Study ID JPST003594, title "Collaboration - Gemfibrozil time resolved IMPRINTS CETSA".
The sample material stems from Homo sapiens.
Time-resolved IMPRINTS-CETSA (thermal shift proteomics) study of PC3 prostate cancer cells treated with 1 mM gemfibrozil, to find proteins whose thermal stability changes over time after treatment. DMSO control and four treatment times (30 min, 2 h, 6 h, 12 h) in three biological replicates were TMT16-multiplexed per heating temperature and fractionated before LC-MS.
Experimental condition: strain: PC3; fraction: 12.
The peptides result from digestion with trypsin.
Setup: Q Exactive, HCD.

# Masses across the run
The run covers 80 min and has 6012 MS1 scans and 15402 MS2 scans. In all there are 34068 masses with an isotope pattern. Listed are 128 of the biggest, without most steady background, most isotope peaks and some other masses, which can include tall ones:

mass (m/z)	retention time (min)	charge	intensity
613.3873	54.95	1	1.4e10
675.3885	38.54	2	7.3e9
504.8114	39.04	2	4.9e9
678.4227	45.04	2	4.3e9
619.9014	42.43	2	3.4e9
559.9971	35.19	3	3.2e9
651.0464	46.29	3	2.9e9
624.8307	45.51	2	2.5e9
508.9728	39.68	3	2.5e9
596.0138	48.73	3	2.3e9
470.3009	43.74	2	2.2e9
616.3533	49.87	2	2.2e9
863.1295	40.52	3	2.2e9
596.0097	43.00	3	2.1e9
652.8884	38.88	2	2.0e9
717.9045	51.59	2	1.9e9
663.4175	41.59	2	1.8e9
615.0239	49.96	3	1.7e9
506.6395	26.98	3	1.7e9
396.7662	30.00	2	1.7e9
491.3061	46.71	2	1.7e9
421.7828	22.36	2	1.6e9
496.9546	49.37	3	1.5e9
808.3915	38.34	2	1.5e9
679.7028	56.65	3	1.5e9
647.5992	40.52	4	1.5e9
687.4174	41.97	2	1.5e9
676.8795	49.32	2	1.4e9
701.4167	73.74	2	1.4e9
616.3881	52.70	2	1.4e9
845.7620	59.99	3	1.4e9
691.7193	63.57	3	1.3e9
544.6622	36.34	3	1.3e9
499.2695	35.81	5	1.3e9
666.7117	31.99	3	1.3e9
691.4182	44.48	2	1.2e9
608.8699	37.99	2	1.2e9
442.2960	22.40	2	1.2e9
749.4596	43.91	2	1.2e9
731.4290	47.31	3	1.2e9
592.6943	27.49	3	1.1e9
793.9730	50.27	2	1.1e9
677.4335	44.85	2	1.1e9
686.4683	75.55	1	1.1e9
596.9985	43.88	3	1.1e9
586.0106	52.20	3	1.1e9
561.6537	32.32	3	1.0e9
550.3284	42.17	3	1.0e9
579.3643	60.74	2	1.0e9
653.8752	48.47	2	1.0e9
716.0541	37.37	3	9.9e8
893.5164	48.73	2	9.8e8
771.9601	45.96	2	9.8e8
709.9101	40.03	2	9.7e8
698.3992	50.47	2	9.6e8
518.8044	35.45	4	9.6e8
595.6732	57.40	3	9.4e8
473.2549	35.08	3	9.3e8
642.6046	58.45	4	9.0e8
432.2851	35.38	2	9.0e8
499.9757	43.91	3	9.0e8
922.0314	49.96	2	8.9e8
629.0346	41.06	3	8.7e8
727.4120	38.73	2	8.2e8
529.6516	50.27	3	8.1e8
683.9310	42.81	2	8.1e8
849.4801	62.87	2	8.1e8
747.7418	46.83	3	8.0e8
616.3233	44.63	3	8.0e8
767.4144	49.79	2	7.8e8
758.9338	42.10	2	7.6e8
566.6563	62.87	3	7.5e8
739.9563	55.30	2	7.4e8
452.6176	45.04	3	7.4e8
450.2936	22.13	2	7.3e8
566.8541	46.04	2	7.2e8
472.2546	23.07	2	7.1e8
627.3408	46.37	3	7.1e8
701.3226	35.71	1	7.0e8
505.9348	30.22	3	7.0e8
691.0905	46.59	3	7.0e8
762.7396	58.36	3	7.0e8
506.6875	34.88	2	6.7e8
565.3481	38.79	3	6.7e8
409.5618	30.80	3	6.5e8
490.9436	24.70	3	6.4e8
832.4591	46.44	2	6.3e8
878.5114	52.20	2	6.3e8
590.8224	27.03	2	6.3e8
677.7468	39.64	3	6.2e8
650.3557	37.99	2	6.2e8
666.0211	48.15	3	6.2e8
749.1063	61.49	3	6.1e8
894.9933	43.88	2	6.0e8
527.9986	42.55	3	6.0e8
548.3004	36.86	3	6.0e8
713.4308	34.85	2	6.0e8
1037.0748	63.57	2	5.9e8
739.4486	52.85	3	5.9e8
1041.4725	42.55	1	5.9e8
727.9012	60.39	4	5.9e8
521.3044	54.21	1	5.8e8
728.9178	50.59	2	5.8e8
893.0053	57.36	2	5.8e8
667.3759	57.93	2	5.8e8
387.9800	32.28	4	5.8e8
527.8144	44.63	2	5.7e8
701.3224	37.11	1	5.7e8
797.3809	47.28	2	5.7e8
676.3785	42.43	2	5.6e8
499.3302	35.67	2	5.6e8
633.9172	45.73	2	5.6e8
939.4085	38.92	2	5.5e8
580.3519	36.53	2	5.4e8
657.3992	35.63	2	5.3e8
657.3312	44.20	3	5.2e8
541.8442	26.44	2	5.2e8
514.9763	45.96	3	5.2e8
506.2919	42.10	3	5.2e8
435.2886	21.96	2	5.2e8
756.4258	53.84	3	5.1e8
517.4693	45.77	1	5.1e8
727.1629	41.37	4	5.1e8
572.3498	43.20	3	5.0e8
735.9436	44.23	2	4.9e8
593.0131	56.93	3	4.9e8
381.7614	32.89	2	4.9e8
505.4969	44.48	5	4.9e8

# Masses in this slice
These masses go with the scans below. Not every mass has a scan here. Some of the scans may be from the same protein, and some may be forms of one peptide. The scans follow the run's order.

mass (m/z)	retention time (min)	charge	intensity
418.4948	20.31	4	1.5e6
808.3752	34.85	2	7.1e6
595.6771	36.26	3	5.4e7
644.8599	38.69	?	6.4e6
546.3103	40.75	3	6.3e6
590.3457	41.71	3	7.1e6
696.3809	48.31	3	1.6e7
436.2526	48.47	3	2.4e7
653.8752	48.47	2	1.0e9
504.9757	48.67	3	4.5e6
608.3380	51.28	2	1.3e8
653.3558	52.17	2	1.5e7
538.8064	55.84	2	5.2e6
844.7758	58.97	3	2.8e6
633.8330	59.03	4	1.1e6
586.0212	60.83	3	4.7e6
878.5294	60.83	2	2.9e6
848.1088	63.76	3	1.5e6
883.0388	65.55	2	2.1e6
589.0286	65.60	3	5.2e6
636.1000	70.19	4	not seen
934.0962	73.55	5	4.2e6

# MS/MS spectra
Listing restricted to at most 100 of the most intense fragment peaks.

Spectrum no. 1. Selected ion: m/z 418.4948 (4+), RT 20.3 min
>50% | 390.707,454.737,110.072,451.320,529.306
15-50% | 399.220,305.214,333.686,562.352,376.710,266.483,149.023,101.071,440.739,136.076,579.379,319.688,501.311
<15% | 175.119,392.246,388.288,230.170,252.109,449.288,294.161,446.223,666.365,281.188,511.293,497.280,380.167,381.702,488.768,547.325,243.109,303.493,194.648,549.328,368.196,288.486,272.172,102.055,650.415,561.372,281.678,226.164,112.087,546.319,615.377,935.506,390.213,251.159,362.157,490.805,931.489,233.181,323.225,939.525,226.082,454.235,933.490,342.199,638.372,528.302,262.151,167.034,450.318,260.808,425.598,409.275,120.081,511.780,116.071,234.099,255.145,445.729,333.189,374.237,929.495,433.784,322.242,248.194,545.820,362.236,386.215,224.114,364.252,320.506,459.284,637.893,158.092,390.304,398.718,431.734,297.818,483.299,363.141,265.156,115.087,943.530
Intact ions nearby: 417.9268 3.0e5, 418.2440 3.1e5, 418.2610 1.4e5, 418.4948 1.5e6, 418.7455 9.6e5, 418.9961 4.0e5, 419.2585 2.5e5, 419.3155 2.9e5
Explained peaks: 101.07 [Q immonium] | 110.07 [H immonium] | 224.11 [int. HN-CO] | 226.16 [y1^2+] | 243.11 [int. NQ] | 252.11 [int. HN] | 260.81 [b4^3+] | 265.16 [b2^2+] | 281.68 [y2-NH3^2+] | 303.49 [b5^3+] | 305.21 [whole tag] | 333.69 [b3^2+] | 364.25 [a1] | 380.17 [int. HNQ] | 381.70 [b4-H2O^2+] | 390.71 [b4^2+] | 392.25 [b1] | 445.73 [b5-H2O^2+] | 446.22 [b5-NH3^2+] | 451.32 [y1] | 454.74 [b5^2+] | 501.31 [a2] | 511.29 [b2-H2O] | 529.31 [b2] | 561.37 [y2-H2O] | 562.35 [y2-NH3] | 579.38 [y2] | 638.37 [a3] | 650.42 [y3] | 666.37 [b3]
Peptide candidates:
- [TMTpro]-SHHNQLAQK[TMTpro] (99%)

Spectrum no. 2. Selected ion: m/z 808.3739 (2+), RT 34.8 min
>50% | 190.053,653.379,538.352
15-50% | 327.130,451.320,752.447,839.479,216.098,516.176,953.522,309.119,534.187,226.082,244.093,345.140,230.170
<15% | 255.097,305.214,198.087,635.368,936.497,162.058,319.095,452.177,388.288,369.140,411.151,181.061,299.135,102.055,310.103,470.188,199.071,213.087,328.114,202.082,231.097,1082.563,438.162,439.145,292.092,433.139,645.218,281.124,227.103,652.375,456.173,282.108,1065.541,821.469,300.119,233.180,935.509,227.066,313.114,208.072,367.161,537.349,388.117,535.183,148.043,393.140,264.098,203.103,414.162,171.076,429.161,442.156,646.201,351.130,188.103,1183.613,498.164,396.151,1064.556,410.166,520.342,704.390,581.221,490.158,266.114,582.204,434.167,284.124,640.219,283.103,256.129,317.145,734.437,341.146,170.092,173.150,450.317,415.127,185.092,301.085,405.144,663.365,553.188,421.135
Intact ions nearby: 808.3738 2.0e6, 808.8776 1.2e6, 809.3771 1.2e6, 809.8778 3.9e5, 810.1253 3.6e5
Explained peaks: 102.06 [E immonium] | 162.06 [a1] | 188.10 [int. NT-CO] | 190.05 [b1] | 198.09 [int. NT-H2O] | 202.08 [int. NS] | 203.10 [int. TE-CO] | 213.09 [int. TE-H2O] | 216.10 [int. NT] | 226.08 [int. EN-H2O] | 231.10 [int. TE] | 244.09 [int. EN] | 255.10 [b2-CH4SO] | 301.09 [b2-H2O] | 305.21 [whole tag] | 319.10 [b2] | 327.13 [int. ENT-H2O] | 345.14 [int. ENT] | 369.14 [b3-CH4SO] | 405.14 [a3] | 415.13 [b3-H2O] | 433.14 [b3] | 451.32 [y1] | 470.19 [b4-CH4SO] | 516.18 [b4-H2O] | 520.34 [y2-H2O] | 534.19 [b4] | 538.35 [y2] | 635.37 [y3-H2O] | 645.22 [b5-H2O] | 646.20 [b5-NH3] | 653.38 [y3] | 734.44 [y4-H2O] | 752.45 [y4] | 821.47 [y5-H2O] | 839.48 [y5] | 935.51 [y6-H2O] | 936.50 [y6-NH3] | 953.52 [y6] | 1064.56 [y7-H2O] | 1065.54 [y7-NH3] | 1082.56 [y7] | 1183.61 [y8]
Peptide candidates:
- [Acetyl]-M[Oxidation]ENTENSVDSK[TMTpro] (99%)

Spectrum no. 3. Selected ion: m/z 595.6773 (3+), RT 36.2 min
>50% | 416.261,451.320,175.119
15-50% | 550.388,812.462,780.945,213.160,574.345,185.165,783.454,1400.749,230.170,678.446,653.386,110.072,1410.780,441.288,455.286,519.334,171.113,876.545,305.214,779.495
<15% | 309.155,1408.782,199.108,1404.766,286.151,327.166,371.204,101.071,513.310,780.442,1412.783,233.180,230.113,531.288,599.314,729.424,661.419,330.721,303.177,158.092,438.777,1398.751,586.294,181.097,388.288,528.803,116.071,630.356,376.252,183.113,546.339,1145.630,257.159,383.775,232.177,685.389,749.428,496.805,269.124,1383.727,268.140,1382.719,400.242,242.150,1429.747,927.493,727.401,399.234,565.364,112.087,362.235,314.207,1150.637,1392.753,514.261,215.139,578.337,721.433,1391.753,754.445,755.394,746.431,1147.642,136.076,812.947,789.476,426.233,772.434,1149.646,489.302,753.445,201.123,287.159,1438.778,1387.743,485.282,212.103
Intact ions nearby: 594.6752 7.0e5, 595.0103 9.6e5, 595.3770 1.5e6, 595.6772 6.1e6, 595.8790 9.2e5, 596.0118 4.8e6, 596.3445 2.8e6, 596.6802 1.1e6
Explained peaks: 101.07 [Q immonium] | 112.09 [R-NH3 immonium] | 158.09 [y1-NH3] | 175.12 [y1] | 286.15 [y2-NH3] | 303.18 [y2] | 305.21 [whole tag] | 362.24 [b1] | 399.23 [y3-NH3] | 416.26 [y3] | 455.29 [b3^2+] | 514.26 [y4-NH3] | 528.80 [b4^2+] | 531.29 [y4] | 574.35 [precursor-CH4SO^3+] | 578.34 [b5^2+] | 630.36 [y5] | 685.39 [b7^2+] | 729.42 [y6] | 812.46 [y7-CH4SO] | 927.49 [y8-CH4SO]
Peptide candidates:
- [TMTpro]-GK[TMTpro]DM[Oxidation]VVDIQR (99%)

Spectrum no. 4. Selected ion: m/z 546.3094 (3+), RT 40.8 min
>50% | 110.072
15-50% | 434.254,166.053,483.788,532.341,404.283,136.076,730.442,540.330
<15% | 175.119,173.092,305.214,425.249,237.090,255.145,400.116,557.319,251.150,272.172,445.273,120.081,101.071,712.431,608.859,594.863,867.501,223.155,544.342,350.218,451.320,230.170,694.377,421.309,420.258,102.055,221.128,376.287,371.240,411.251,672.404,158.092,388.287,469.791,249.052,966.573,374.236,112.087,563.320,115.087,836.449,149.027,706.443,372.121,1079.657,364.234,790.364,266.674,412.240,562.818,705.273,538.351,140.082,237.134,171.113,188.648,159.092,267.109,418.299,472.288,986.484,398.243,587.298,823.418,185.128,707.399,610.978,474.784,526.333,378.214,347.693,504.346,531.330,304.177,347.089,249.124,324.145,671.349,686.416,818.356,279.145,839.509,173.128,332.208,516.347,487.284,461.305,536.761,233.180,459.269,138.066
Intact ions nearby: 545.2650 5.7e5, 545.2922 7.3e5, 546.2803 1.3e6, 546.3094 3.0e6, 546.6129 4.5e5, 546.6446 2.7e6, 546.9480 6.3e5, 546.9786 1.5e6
Explained peaks: 101.07 [Q immonium] | 102.06 [y1-CH4SO] | 110.07 [H immonium] | 166.05 [y1] | 173.09 [y2-CH4SO] | 185.13 [int. LA] | 223.16 [int. IH-CO] | 237.09 [y2] | 237.13 [int. HV] | 251.15 [int. IH] | 305.21 [whole tag] | 350.22 [int. HVI] | 364.23 [int. IHL] | 376.29 [a1] | 404.28 [b1] | 425.25 [b5-H2O^2+] | 434.25 [b5^2+] | 474.78 [b6-H2O^2+] | 483.79 [b6^2+] | 504.35 [a2] | 531.33 [b7-H2O^2+] | 532.34 [b2] | 540.33 [b7^2+] | 608.86 [b8^2+] | 671.35 [y6] | 712.43 [b4-H2O] | 730.44 [b4] | 839.51 [a5] | 867.50 [b5] | 966.57 [b6] | 1079.66 [b7]
Peptide candidates:
- [TMTpro]-VQPTHVIHLAAM[Oxidation] (99%)

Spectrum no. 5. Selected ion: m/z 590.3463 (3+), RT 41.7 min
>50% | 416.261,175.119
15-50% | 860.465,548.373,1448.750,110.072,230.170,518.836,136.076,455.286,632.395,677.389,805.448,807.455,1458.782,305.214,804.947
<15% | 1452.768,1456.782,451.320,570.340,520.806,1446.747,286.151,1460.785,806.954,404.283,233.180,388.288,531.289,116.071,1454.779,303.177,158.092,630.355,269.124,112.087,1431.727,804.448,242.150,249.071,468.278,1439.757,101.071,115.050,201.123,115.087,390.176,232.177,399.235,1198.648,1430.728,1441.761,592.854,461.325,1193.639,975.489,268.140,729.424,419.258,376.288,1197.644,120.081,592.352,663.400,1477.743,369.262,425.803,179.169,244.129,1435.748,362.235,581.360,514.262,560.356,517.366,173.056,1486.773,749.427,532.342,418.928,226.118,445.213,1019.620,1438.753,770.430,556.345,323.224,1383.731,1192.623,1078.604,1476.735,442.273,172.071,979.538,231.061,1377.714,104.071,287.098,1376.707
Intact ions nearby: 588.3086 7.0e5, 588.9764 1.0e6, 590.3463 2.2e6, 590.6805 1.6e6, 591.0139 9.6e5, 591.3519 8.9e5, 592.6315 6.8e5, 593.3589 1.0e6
Against scan 3, the neutral mass is about 15.99 Da lighter. Shared peaks include that scan's b1, b3^2+, y1, y2, y3, y4, y5 and y6. Moved by the same mass, divided by the ion's charge: that scan's b4^2+ to 520.81, b5^2+ to 570.34, b7^2+ to 677.39.
Explained peaks: 101.07 [Q immonium] | 112.09 [R-NH3 immonium] | 158.09 [y1-NH3] | 175.12 [y1] | 286.15 [y2-NH3] | 303.18 [y2] | 305.21 [whole tag] | 362.24 [b1] | 399.24 [y3-NH3] | 416.26 [y3] | 445.21 [int. DMVV] | 455.29 [b3^2+] | 514.26 [y4-NH3] | 520.81 [b4^2+] | 531.29 [y4] | 570.34 [b5^2+] | 630.36 [y5] | 677.39 [b7^2+] | 729.42 [y6] | 860.47 [y7] | 975.49 [y8]
Peptide candidates:
- [TMTpro]-GK[TMTpro]DMVVDIQR (99%)

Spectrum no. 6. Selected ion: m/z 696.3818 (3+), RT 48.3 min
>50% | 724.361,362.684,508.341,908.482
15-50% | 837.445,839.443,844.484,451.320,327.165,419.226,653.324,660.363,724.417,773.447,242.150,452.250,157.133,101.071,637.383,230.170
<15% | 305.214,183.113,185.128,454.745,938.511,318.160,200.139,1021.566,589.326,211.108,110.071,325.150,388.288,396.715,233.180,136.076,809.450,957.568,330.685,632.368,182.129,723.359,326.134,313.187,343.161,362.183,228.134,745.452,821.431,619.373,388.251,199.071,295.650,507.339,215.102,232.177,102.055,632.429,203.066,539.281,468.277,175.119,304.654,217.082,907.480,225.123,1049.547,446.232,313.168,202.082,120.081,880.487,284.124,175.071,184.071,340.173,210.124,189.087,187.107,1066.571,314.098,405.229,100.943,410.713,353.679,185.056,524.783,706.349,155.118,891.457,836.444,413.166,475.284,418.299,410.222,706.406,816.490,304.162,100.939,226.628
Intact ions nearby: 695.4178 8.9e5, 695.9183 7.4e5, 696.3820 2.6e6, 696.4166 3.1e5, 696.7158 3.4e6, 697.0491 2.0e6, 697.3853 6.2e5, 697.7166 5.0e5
Explained peaks: 101.07 [Q immonium] | 102.06 [E immonium] | 157.13 [int. AL-CO] | 175.07 [int. DS-CO] | 184.07 [int. SN-H2O] | 185.06 [int. DS-H2O] | 185.13 [int. AL] | 187.11 [int. VD-CO] | 189.09 [int. SE-CO] | 199.07 [int. SE-H2O] | 200.14 [int. QV-CO] | 202.08 [int. SN] | 203.07 [int. DS] | 215.10 [int. VD] | 217.08 [int. SE] | 228.13 [int. QV] | 242.15 [int. IQ] | 305.21 [whole tag] | 313.19 [int. AIQ] | 343.16 [int. QVD] | 451.32 [y1] | 452.25 [b1] | 475.28 [b2-CH4SO] | 508.34 [y2] | 524.78 [y7-H2O^2+] | 539.28 [b2] | 589.33 [b3-CH4SO] | 619.37 [y3-H2O] | 637.38 [y3] | 653.32 [b3] | 660.36 [b4-CH4SO] | 706.35 [b4-H2O] | 706.41 [y4-H2O] | 724.36 [b4] | 724.42 [y4] | 773.45 [b5-CH4SO] | 809.45 [a5] | 821.43 [y5-H2O] | 837.45 [b5] | 839.44 [y5] | 844.48 [b6-CH4SO] | 880.49 [a6] | 891.46 [b6-NH3] | 908.48 [b6] | 938.51 [y6] | 957.57 [b7-CH4SO] | 1021.57 [b7] | 1049.55 [y7-NH3] | 1066.57 [y7]
Peptide candidates:
- [TMTpro]-M[Oxidation]SNALAIQVDSEGK[TMTpro] (99%)

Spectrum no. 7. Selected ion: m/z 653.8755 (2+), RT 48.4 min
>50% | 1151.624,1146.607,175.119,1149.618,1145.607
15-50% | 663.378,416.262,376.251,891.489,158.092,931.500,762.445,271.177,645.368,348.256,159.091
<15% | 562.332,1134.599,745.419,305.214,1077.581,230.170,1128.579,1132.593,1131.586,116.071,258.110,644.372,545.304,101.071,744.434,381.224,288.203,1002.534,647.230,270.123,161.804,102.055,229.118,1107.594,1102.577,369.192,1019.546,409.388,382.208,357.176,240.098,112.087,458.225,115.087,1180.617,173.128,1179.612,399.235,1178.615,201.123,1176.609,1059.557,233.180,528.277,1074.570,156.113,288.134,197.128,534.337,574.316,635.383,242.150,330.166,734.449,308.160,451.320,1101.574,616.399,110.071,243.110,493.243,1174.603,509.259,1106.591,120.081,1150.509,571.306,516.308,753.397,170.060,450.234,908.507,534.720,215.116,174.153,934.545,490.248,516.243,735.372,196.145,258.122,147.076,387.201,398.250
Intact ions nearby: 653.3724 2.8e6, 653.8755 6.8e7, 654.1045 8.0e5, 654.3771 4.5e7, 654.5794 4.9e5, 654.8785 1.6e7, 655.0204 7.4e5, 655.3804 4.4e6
Explained peaks: 101.07 [Q immonium] | 102.06 [E immonium] | 112.09 [R-NH3 immonium] | 158.09 [y1-NH3] | 159.09 [W immonium] | 175.12 [y1] | 271.18 [y2-NH3] | 288.20 [y2] | 305.21 [whole tag] | 330.17 [int. TVE] | 348.26 [a1] | 357.18 [int. VEQ] | 369.19 [int. WTV-H2O] | 376.25 [b1] | 387.20 [int. WTV] | 398.25 [y3-H2O] | 399.24 [y3-NH3] | 416.26 [y3] | 458.23 [int. TVEQ] | 516.24 [int. WTVE] | 528.28 [y4-NH3] | 534.34 [a2] | 545.30 [y4] | 562.33 [b2] | 635.38 [a3] | 644.37 [y5] | 645.37 [precursor-NH3^2+] | 663.38 [b3] | 734.45 [a4] | 744.43 [b4-H2O] | 745.42 [y6] | 762.45 [b4] | 891.49 [b5] | 931.50 [y7] | 1019.55 [b6]
Peptide candidates:
- [TMTpro]-AWTVEQLR (99%)

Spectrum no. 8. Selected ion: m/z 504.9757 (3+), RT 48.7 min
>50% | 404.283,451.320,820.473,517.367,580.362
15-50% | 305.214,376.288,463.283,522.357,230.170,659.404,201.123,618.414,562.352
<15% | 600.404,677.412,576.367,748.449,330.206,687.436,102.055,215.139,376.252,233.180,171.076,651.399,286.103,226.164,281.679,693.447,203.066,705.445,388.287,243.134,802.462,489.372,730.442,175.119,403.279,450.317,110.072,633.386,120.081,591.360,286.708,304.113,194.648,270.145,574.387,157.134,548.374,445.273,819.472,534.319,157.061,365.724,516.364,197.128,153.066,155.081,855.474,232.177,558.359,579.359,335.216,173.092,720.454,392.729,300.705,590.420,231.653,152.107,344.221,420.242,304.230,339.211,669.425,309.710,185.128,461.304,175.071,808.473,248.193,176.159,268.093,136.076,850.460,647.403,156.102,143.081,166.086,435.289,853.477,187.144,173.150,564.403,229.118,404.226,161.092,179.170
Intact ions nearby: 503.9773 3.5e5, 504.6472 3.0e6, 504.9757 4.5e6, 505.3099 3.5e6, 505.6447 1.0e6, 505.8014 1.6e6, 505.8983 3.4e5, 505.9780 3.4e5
Explained peaks: 102.06 [E immonium] | 175.07 [int. SD-CO] | 187.14 [int. LT-CO] | 197.13 [int. LT-H2O] | 201.12 [int. DI-CO] | 203.07 [int. SD] | 215.14 [int. LT] | 226.16 [y1^2+] | 229.12 [int. DI] | 243.13 [int. IE] | 281.68 [y2-H2O^2+] | 286.10 [int. TSD-H2O] | 304.11 [int. TSD] | 305.21 [whole tag] | 376.29 [a1] | 404.28 [b1] | 451.32 [y1] | 489.37 [a2] | 517.37 [b2] | 562.35 [y2-H2O] | 580.36 [y2] | 590.42 [a3] | 600.40 [b3-H2O] | 618.41 [b3] | 687.44 [b4-H2O] | 693.45 [y3] | 705.45 [b4] | 802.46 [b5-H2O] | 808.47 [y4] | 820.47 [b5]
Peptide candidates:
- [TMTpro]-VLTSDIEK[TMTpro] (99%)
Probably mixed in: [TMTpro]-ASITALEAK[TMTpro], charge 3, m/z 504.65; its peaks: 463.28 [b2] | 522.36 [y2] | 576.37 [b3] | 651.40 [y3] | 677.41 [b4] | 748.45 [b5]

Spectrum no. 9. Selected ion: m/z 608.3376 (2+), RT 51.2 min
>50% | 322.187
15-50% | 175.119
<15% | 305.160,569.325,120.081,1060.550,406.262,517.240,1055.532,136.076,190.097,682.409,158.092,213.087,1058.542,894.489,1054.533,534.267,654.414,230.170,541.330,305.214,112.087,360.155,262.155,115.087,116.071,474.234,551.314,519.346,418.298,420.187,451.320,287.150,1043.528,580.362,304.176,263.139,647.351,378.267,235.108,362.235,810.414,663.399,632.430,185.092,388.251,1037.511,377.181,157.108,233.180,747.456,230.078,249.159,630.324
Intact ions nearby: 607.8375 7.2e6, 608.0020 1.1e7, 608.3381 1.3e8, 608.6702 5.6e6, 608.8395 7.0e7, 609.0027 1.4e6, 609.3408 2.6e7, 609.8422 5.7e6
Explained peaks: 112.09 [R-NH3 immonium] | 120.08 [F immonium] | 136.08 [Y immonium] | 157.11 [y1-H2O] | 158.09 [y1-NH3] | 175.12 [y1] | 185.09 [int. PD-CO] | 213.09 [int. PD] | 304.18 [y2-H2O] | 305.16 [y2-NH3] | 305.21 [whole tag] | 322.19 [y2] | 360.16 [int. PDF] | 378.27 [a1] | 406.26 [b1] | 420.19 [y3-NH3] | 517.24 [y4-NH3] | 534.27 [y4] | 541.33 [a2] | 551.31 [b2-H2O] | 569.33 [b2] | 630.32 [y5-NH3] | 647.35 [y5] | 654.41 [a3] | 682.41 [b3] | 810.41 [y6] | 894.49 [b5]
Peptide candidates:
- [TMTpro]-TYLPDFR (99%)

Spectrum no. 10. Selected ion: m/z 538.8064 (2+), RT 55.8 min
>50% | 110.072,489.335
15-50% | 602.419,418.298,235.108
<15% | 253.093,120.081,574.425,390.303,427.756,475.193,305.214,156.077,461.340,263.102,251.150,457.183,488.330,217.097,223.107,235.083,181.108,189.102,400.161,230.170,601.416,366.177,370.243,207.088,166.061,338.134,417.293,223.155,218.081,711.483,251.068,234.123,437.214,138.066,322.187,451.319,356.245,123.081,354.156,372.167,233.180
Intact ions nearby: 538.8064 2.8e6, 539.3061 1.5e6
Explained peaks: 110.07 [H immonium] | 120.08 [F immonium] | 223.11 [y2] | 223.16 [int. LH-CO] | 235.11 [int. N[Deamidated]F-CO] | 251.15 [int. LH] | 253.09 [int. HN[Deamidated]] | 263.10 [int. N[Deamidated]F] | 305.21 [whole tag] | 322.19 [int. ALH] | 338.13 [y3] | 366.18 [int. LHN[Deamidated]] | 370.24 [b4^2+] | 390.30 [a1] | 400.16 [int. HN[Deamidated]F] | 418.30 [b1] | 427.76 [b5^2+] | 437.21 [int. ALHN[Deamidated]] | 457.18 [y4-H2O] | 461.34 [a2] | 475.19 [y4] | 489.34 [b2] | 574.43 [a3] | 602.42 [b3]
Peptide candidates:
- [TMTpro]-LALHN[Deamidated]FG (95%)

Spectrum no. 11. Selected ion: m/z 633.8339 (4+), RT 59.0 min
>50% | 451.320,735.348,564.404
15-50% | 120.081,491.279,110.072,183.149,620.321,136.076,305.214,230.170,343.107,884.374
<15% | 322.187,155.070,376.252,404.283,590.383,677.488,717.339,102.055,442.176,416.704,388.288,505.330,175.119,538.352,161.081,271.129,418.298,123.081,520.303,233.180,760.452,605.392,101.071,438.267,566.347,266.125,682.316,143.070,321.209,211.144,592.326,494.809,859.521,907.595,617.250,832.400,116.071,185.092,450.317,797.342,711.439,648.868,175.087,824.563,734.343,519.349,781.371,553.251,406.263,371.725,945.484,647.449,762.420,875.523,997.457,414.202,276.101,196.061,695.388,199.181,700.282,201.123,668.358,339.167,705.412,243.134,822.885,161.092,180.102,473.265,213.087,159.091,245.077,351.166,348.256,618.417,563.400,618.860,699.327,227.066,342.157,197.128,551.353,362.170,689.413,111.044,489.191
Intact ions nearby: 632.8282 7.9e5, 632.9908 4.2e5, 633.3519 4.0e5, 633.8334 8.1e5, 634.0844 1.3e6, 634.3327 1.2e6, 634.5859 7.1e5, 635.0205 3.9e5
Explained peaks: 101.07 [Q immonium] | 102.06 [E immonium] | 110.07 [H immonium] | 120.08 [F immonium] | 183.15 [int. PI-CO] | 185.09 [int. DP-CO] | 211.14 [int. PI] | 213.09 [int. DP] | 227.07 [int. DE-H2O] | 245.08 [int. DE] | 266.13 [int. HQ] | 276.10 [int. QM[Oxidation]] | 305.21 [whole tag] | 342.16 [int. GFH] | 348.26 [a1] | 376.25 [b1] | 451.32 [y1] | 473.27 [b2-H2O] | 489.19 [int. M[Oxidation]GFH] | 491.28 [b2] | 564.40 [y2] | 592.33 [a3] | 618.86 [y7^2+] | 620.32 [b3] | 677.49 [y3] | 699.33 [int. PIM[Oxidation]GFH] | 717.34 [b10^2+] | 735.35 [b4] | 781.37 [b11^2+] | 824.56 [y4] | 832.40 [b5] | 907.60 [y5-CH4SO] | 945.48 [b6]
Peptide candidates:
- [TMTpro]-ADEDPIM[Oxidation]GFHQM[Oxidation]FLLK[TMTpro] (99%)

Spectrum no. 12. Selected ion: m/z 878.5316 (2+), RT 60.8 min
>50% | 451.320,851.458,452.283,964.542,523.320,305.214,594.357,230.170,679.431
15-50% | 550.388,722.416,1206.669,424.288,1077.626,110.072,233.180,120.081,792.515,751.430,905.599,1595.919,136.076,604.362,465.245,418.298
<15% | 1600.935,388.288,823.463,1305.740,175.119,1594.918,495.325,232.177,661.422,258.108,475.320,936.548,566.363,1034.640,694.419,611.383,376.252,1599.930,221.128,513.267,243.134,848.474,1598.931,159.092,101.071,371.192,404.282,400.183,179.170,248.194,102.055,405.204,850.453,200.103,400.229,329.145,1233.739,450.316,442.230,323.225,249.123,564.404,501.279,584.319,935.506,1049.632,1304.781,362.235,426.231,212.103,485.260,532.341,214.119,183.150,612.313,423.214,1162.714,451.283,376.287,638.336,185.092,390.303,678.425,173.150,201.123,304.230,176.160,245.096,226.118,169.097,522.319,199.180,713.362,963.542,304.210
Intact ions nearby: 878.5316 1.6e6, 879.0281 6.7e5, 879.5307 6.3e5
Explained peaks: 101.07 [Q immonium] | 102.06 [E immonium] | 120.08 [F immonium] | 200.10 [int. AQ] | 243.13 [int. EL] | 258.11 [int. QE] | 305.21 [whole tag] | 329.15 [int. AQE] | 371.19 [int. QEL] | 400.18 [int. AAQE] | 424.29 [a1] | 442.23 [int. AQEL] | 451.32 [y1] | 452.28 [b1] | 485.26 [int. ELIE] | 495.33 [a2] | 523.32 [b2] | 550.39 [y2] | 566.36 [a3] | 594.36 [b3] | 661.42 [y3-H2O] | 679.43 [y3] | 694.42 [a4] | 722.42 [b4] | 792.52 [y4] | 823.46 [a5] | 851.46 [b5] | 905.60 [y5] | 936.55 [a6] | 964.54 [b6] | 1034.64 [y6] | 1049.63 [a7] | 1077.63 [b7] | 1206.67 [b8] | 1233.74 [y8] | 1304.78 [y9] | 1305.74 [b9]
Peptide candidates:
- [TMTpro]-FAAQELIEVK[TMTpro] (99%)

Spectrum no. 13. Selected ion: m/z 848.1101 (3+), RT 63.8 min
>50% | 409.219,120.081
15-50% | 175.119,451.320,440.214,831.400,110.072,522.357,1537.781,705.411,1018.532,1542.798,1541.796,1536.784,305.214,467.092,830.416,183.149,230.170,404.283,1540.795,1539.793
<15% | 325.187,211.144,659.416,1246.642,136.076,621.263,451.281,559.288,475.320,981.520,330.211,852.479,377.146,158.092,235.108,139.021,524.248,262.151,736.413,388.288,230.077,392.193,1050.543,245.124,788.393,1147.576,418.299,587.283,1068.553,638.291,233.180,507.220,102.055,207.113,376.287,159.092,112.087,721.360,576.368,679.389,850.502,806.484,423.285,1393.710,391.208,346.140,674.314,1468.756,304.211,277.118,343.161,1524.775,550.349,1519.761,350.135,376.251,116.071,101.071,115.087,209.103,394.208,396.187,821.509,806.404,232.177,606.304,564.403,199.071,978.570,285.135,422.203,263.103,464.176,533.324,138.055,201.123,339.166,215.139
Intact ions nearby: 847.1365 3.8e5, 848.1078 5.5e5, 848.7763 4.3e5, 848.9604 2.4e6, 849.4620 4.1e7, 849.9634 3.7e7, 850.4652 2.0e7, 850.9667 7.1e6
Explained peaks: 102.06 [E immonium] | 110.07 [H immonium] | 120.08 [F immonium] | 305.21 [whole tag] | 330.21 [y3^2+] | 350.14 [int. SFD] | 376.29 [a1] | 404.28 [b1] | 451.32 [y1] | 475.32 [b2] | 522.36 [y2] | 576.37 [b3] | 659.42 [y3] | 705.41 [b4] | 806.48 [y4] | 852.48 [b5] | 978.57 [y6] | 981.52 [b6] | 1050.54 [b7-H2O] | 1068.55 [b7]
Peptide candidates:
- [TMTpro]-VATEFESFSFDATFHAK[TMTpro] (99%)

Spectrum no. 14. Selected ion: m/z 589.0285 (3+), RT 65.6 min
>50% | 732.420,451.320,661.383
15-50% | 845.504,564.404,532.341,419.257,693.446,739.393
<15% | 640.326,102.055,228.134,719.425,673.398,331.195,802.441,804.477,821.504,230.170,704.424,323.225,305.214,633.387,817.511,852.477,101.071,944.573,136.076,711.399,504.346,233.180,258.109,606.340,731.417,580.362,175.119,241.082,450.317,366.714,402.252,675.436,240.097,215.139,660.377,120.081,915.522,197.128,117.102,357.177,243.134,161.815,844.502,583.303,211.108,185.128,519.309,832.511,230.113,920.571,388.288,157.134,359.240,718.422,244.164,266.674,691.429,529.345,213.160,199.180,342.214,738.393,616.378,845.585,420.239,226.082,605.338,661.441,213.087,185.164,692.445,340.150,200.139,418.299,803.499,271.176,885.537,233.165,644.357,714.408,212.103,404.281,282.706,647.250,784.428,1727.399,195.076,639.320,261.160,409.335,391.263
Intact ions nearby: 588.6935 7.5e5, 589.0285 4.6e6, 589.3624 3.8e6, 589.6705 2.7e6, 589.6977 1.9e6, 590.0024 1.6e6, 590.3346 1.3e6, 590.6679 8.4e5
Explained peaks: 101.07 [Q immonium] | 102.06 [E immonium] | 157.13 [int. AI-CO] | 185.13 [int. AI] | 185.16 [int. IV-CO] | 200.14 [int. VQ-CO] | 213.16 [int. IV] | 215.14 [int. LE-CO] | 228.13 [int. VQ] | 230.11 [int. QE-CO] | 240.10 [int. QE-H2O] | 243.13 [int. LE] | 258.11 [int. QE] | 282.71 [y2^2+] | 305.21 [whole tag] | 357.18 [int. VQE] | 391.26 [a1] | 402.25 [y4-H2O^2+] | 419.26 [b1] | 451.32 [y1] | 504.35 [a2] | 532.34 [b2] | 564.40 [y2] | 633.39 [a3] | 644.36 [b3-NH3] | 661.38 [b3] | 675.44 [y3-H2O] | 693.45 [y3] | 704.42 [a4] | 714.41 [b4-H2O] | 732.42 [b4] | 803.50 [y4-H2O] | 804.48 [y4-NH3] | 817.51 [a5] | 821.50 [y4] | 845.50 [b5] | 920.57 [y5] | 944.57 [b6]
Peptide candidates:
- [TMTpro]-NLEAIVQEIK[TMTpro] (99%)

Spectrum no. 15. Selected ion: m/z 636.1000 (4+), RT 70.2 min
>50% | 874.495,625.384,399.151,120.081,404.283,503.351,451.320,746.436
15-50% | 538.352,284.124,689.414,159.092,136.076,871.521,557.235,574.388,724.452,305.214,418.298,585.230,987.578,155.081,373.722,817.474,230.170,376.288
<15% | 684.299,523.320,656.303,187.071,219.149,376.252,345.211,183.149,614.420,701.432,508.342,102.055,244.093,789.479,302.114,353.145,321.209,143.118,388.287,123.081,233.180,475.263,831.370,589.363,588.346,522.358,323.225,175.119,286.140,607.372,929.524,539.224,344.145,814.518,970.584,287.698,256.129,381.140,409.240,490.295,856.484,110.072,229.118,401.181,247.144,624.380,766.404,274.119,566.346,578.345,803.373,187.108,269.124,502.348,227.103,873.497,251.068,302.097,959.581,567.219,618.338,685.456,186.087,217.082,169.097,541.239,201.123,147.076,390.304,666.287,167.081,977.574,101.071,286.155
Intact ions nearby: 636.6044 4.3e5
Explained peaks: 102.06 [E immonium] | 120.08 [F immonium] | 155.08 [int. PG] | 159.09 [W immonium] | 169.10 [int. VS-H2O] | 186.09 [int. GAG] | 187.07 [int. AD] | 187.11 [int. VS] | 219.15 [int. VF-CO] | 244.09 [int. ADG] | 247.14 [int. VF] | 274.12 [int. DW-CO] | 284.12 [int. PGE] | 286.14 [int. VAD] | 286.16 [int. WV] | 302.10 [int. GED] | 302.11 [int. DW] | 305.21 [whole tag] | 376.29 [a1] | 399.15 [int. PGED] | 401.18 [int. DWV] | 404.28 [b1] | 451.32 [y1] | 503.35 [b2] | 538.35 [y2] | 574.39 [b3] | 585.23 [int. PGEDW] | 607.37 [y3-H2O] | 625.38 [y3] | 684.30 [int. PGEDWV] | 689.41 [b4] | 724.45 [y4] | 746.44 [b5] | 789.48 [a6] | 817.47 [b6] | 856.48 [b7-H2O] | 871.52 [y5] | 874.50 [b7] | 959.58 [a8] | 970.58 [y6] | 987.58 [b8]
Peptide candidates:
- [TMTpro]-VVADGAGLPGEDWVFVSSK[TMTpro] (99%)

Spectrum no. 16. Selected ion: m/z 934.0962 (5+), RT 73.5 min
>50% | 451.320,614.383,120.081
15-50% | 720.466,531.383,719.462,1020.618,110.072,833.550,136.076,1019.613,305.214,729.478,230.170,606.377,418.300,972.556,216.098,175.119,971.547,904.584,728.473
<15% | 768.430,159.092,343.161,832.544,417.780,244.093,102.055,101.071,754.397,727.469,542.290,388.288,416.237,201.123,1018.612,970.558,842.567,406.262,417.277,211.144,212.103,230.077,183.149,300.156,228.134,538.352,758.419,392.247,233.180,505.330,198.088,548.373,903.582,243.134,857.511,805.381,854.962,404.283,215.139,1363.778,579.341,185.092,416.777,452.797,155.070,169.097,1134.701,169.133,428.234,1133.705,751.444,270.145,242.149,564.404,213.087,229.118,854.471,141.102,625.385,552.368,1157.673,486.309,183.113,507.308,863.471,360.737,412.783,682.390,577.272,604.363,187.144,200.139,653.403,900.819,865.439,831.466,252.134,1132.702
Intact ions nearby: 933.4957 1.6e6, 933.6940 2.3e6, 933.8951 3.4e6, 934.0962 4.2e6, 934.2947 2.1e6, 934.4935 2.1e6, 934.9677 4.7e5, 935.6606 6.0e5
Explained peaks: no ion series assigned
Peptide candidates: not identified

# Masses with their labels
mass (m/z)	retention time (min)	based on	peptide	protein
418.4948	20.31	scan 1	[TMTpro]-SHHNQLAQK[TMTpro]	NUDC
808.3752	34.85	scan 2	[Acetyl]-M[Oxidation]ENTENSVDSK[TMTpro]	CASP3
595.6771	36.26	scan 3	[TMTpro]-GK[TMTpro]DM[Oxidation]VVDIQR	NUDC
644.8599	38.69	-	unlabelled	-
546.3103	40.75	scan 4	[TMTpro]-VQPTHVIHLAAM[Oxidation]	GFUS
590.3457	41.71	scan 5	[TMTpro]-GK[TMTpro]DMVVDIQR	NUDC
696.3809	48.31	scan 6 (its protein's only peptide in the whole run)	[TMTpro]-M[Oxidation]SNALAIQVDSEGK[TMTpro]	SNW1 (rests on one peptide)
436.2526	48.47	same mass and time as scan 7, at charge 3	[TMTpro]-AWTVEQLR	FKBP3
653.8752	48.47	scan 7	[TMTpro]-AWTVEQLR	FKBP3
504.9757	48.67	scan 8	[TMTpro]-VLTSDIEK[TMTpro]	ME1
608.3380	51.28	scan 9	[TMTpro]-TYLPDFR	GFUS
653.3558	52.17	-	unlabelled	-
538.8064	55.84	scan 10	[TMTpro]-LALHN[Deamidated]FG	NUTF2
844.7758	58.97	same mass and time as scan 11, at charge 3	[TMTpro]-ADEDPIM[Oxidation]GFHQM[Oxidation]FLLK[TMTpro]	NUTF2
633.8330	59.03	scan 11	[TMTpro]-ADEDPIM[Oxidation]GFHQM[Oxidation]FLLK[TMTpro]	NUTF2
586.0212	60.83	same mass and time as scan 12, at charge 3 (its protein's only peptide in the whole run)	[TMTpro]-FAAQELIEVK[TMTpro]	METTL3 (rests on one peptide)
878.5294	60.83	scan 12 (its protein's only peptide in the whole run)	[TMTpro]-FAAQELIEVK[TMTpro]	METTL3 (rests on one peptide)
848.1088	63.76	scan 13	[TMTpro]-VATEFESFSFDATFHAK[TMTpro]	CASP3
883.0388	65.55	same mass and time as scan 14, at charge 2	[TMTpro]-NLEAIVQEIK[TMTpro]	ME1
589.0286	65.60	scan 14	[TMTpro]-NLEAIVQEIK[TMTpro]	ME1
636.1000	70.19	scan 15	[TMTpro]-VVADGAGLPGEDWVFVSSK[TMTpro]	GFUS
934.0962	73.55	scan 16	unlabelled	-

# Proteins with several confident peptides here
- Scans 1, 3 and 5: 2 peptides of Nuclear migration protein nudC (NUDC, Q9Y266). These scans cover residues 60-68 and 195-204 of its 331 residues.
- Scans 2 and 13: 2 peptides of Caspase-3 (CASP3, P42574). These scans cover residues 1-11 and 243-259 of its 277 residues.
- Scans 4, 9 and 15: 3 peptides of GDP-L-fucose synthase (GFUS, Q13630). These scans cover residues 26-44, 61-72 and 291-297 of its 321 residues.
- Scans 8 and 14: 2 peptides of NADP-dependent malic enzyme (ME1, P48163). These scans cover residues 89-96 and 363-372 of its 572 residues.
- Scans 10 and 11: 2 peptides of Nuclear transport factor 2 (NUTF2, P61970). These scans cover residues 91-106 and 121-127 of its 127 residues.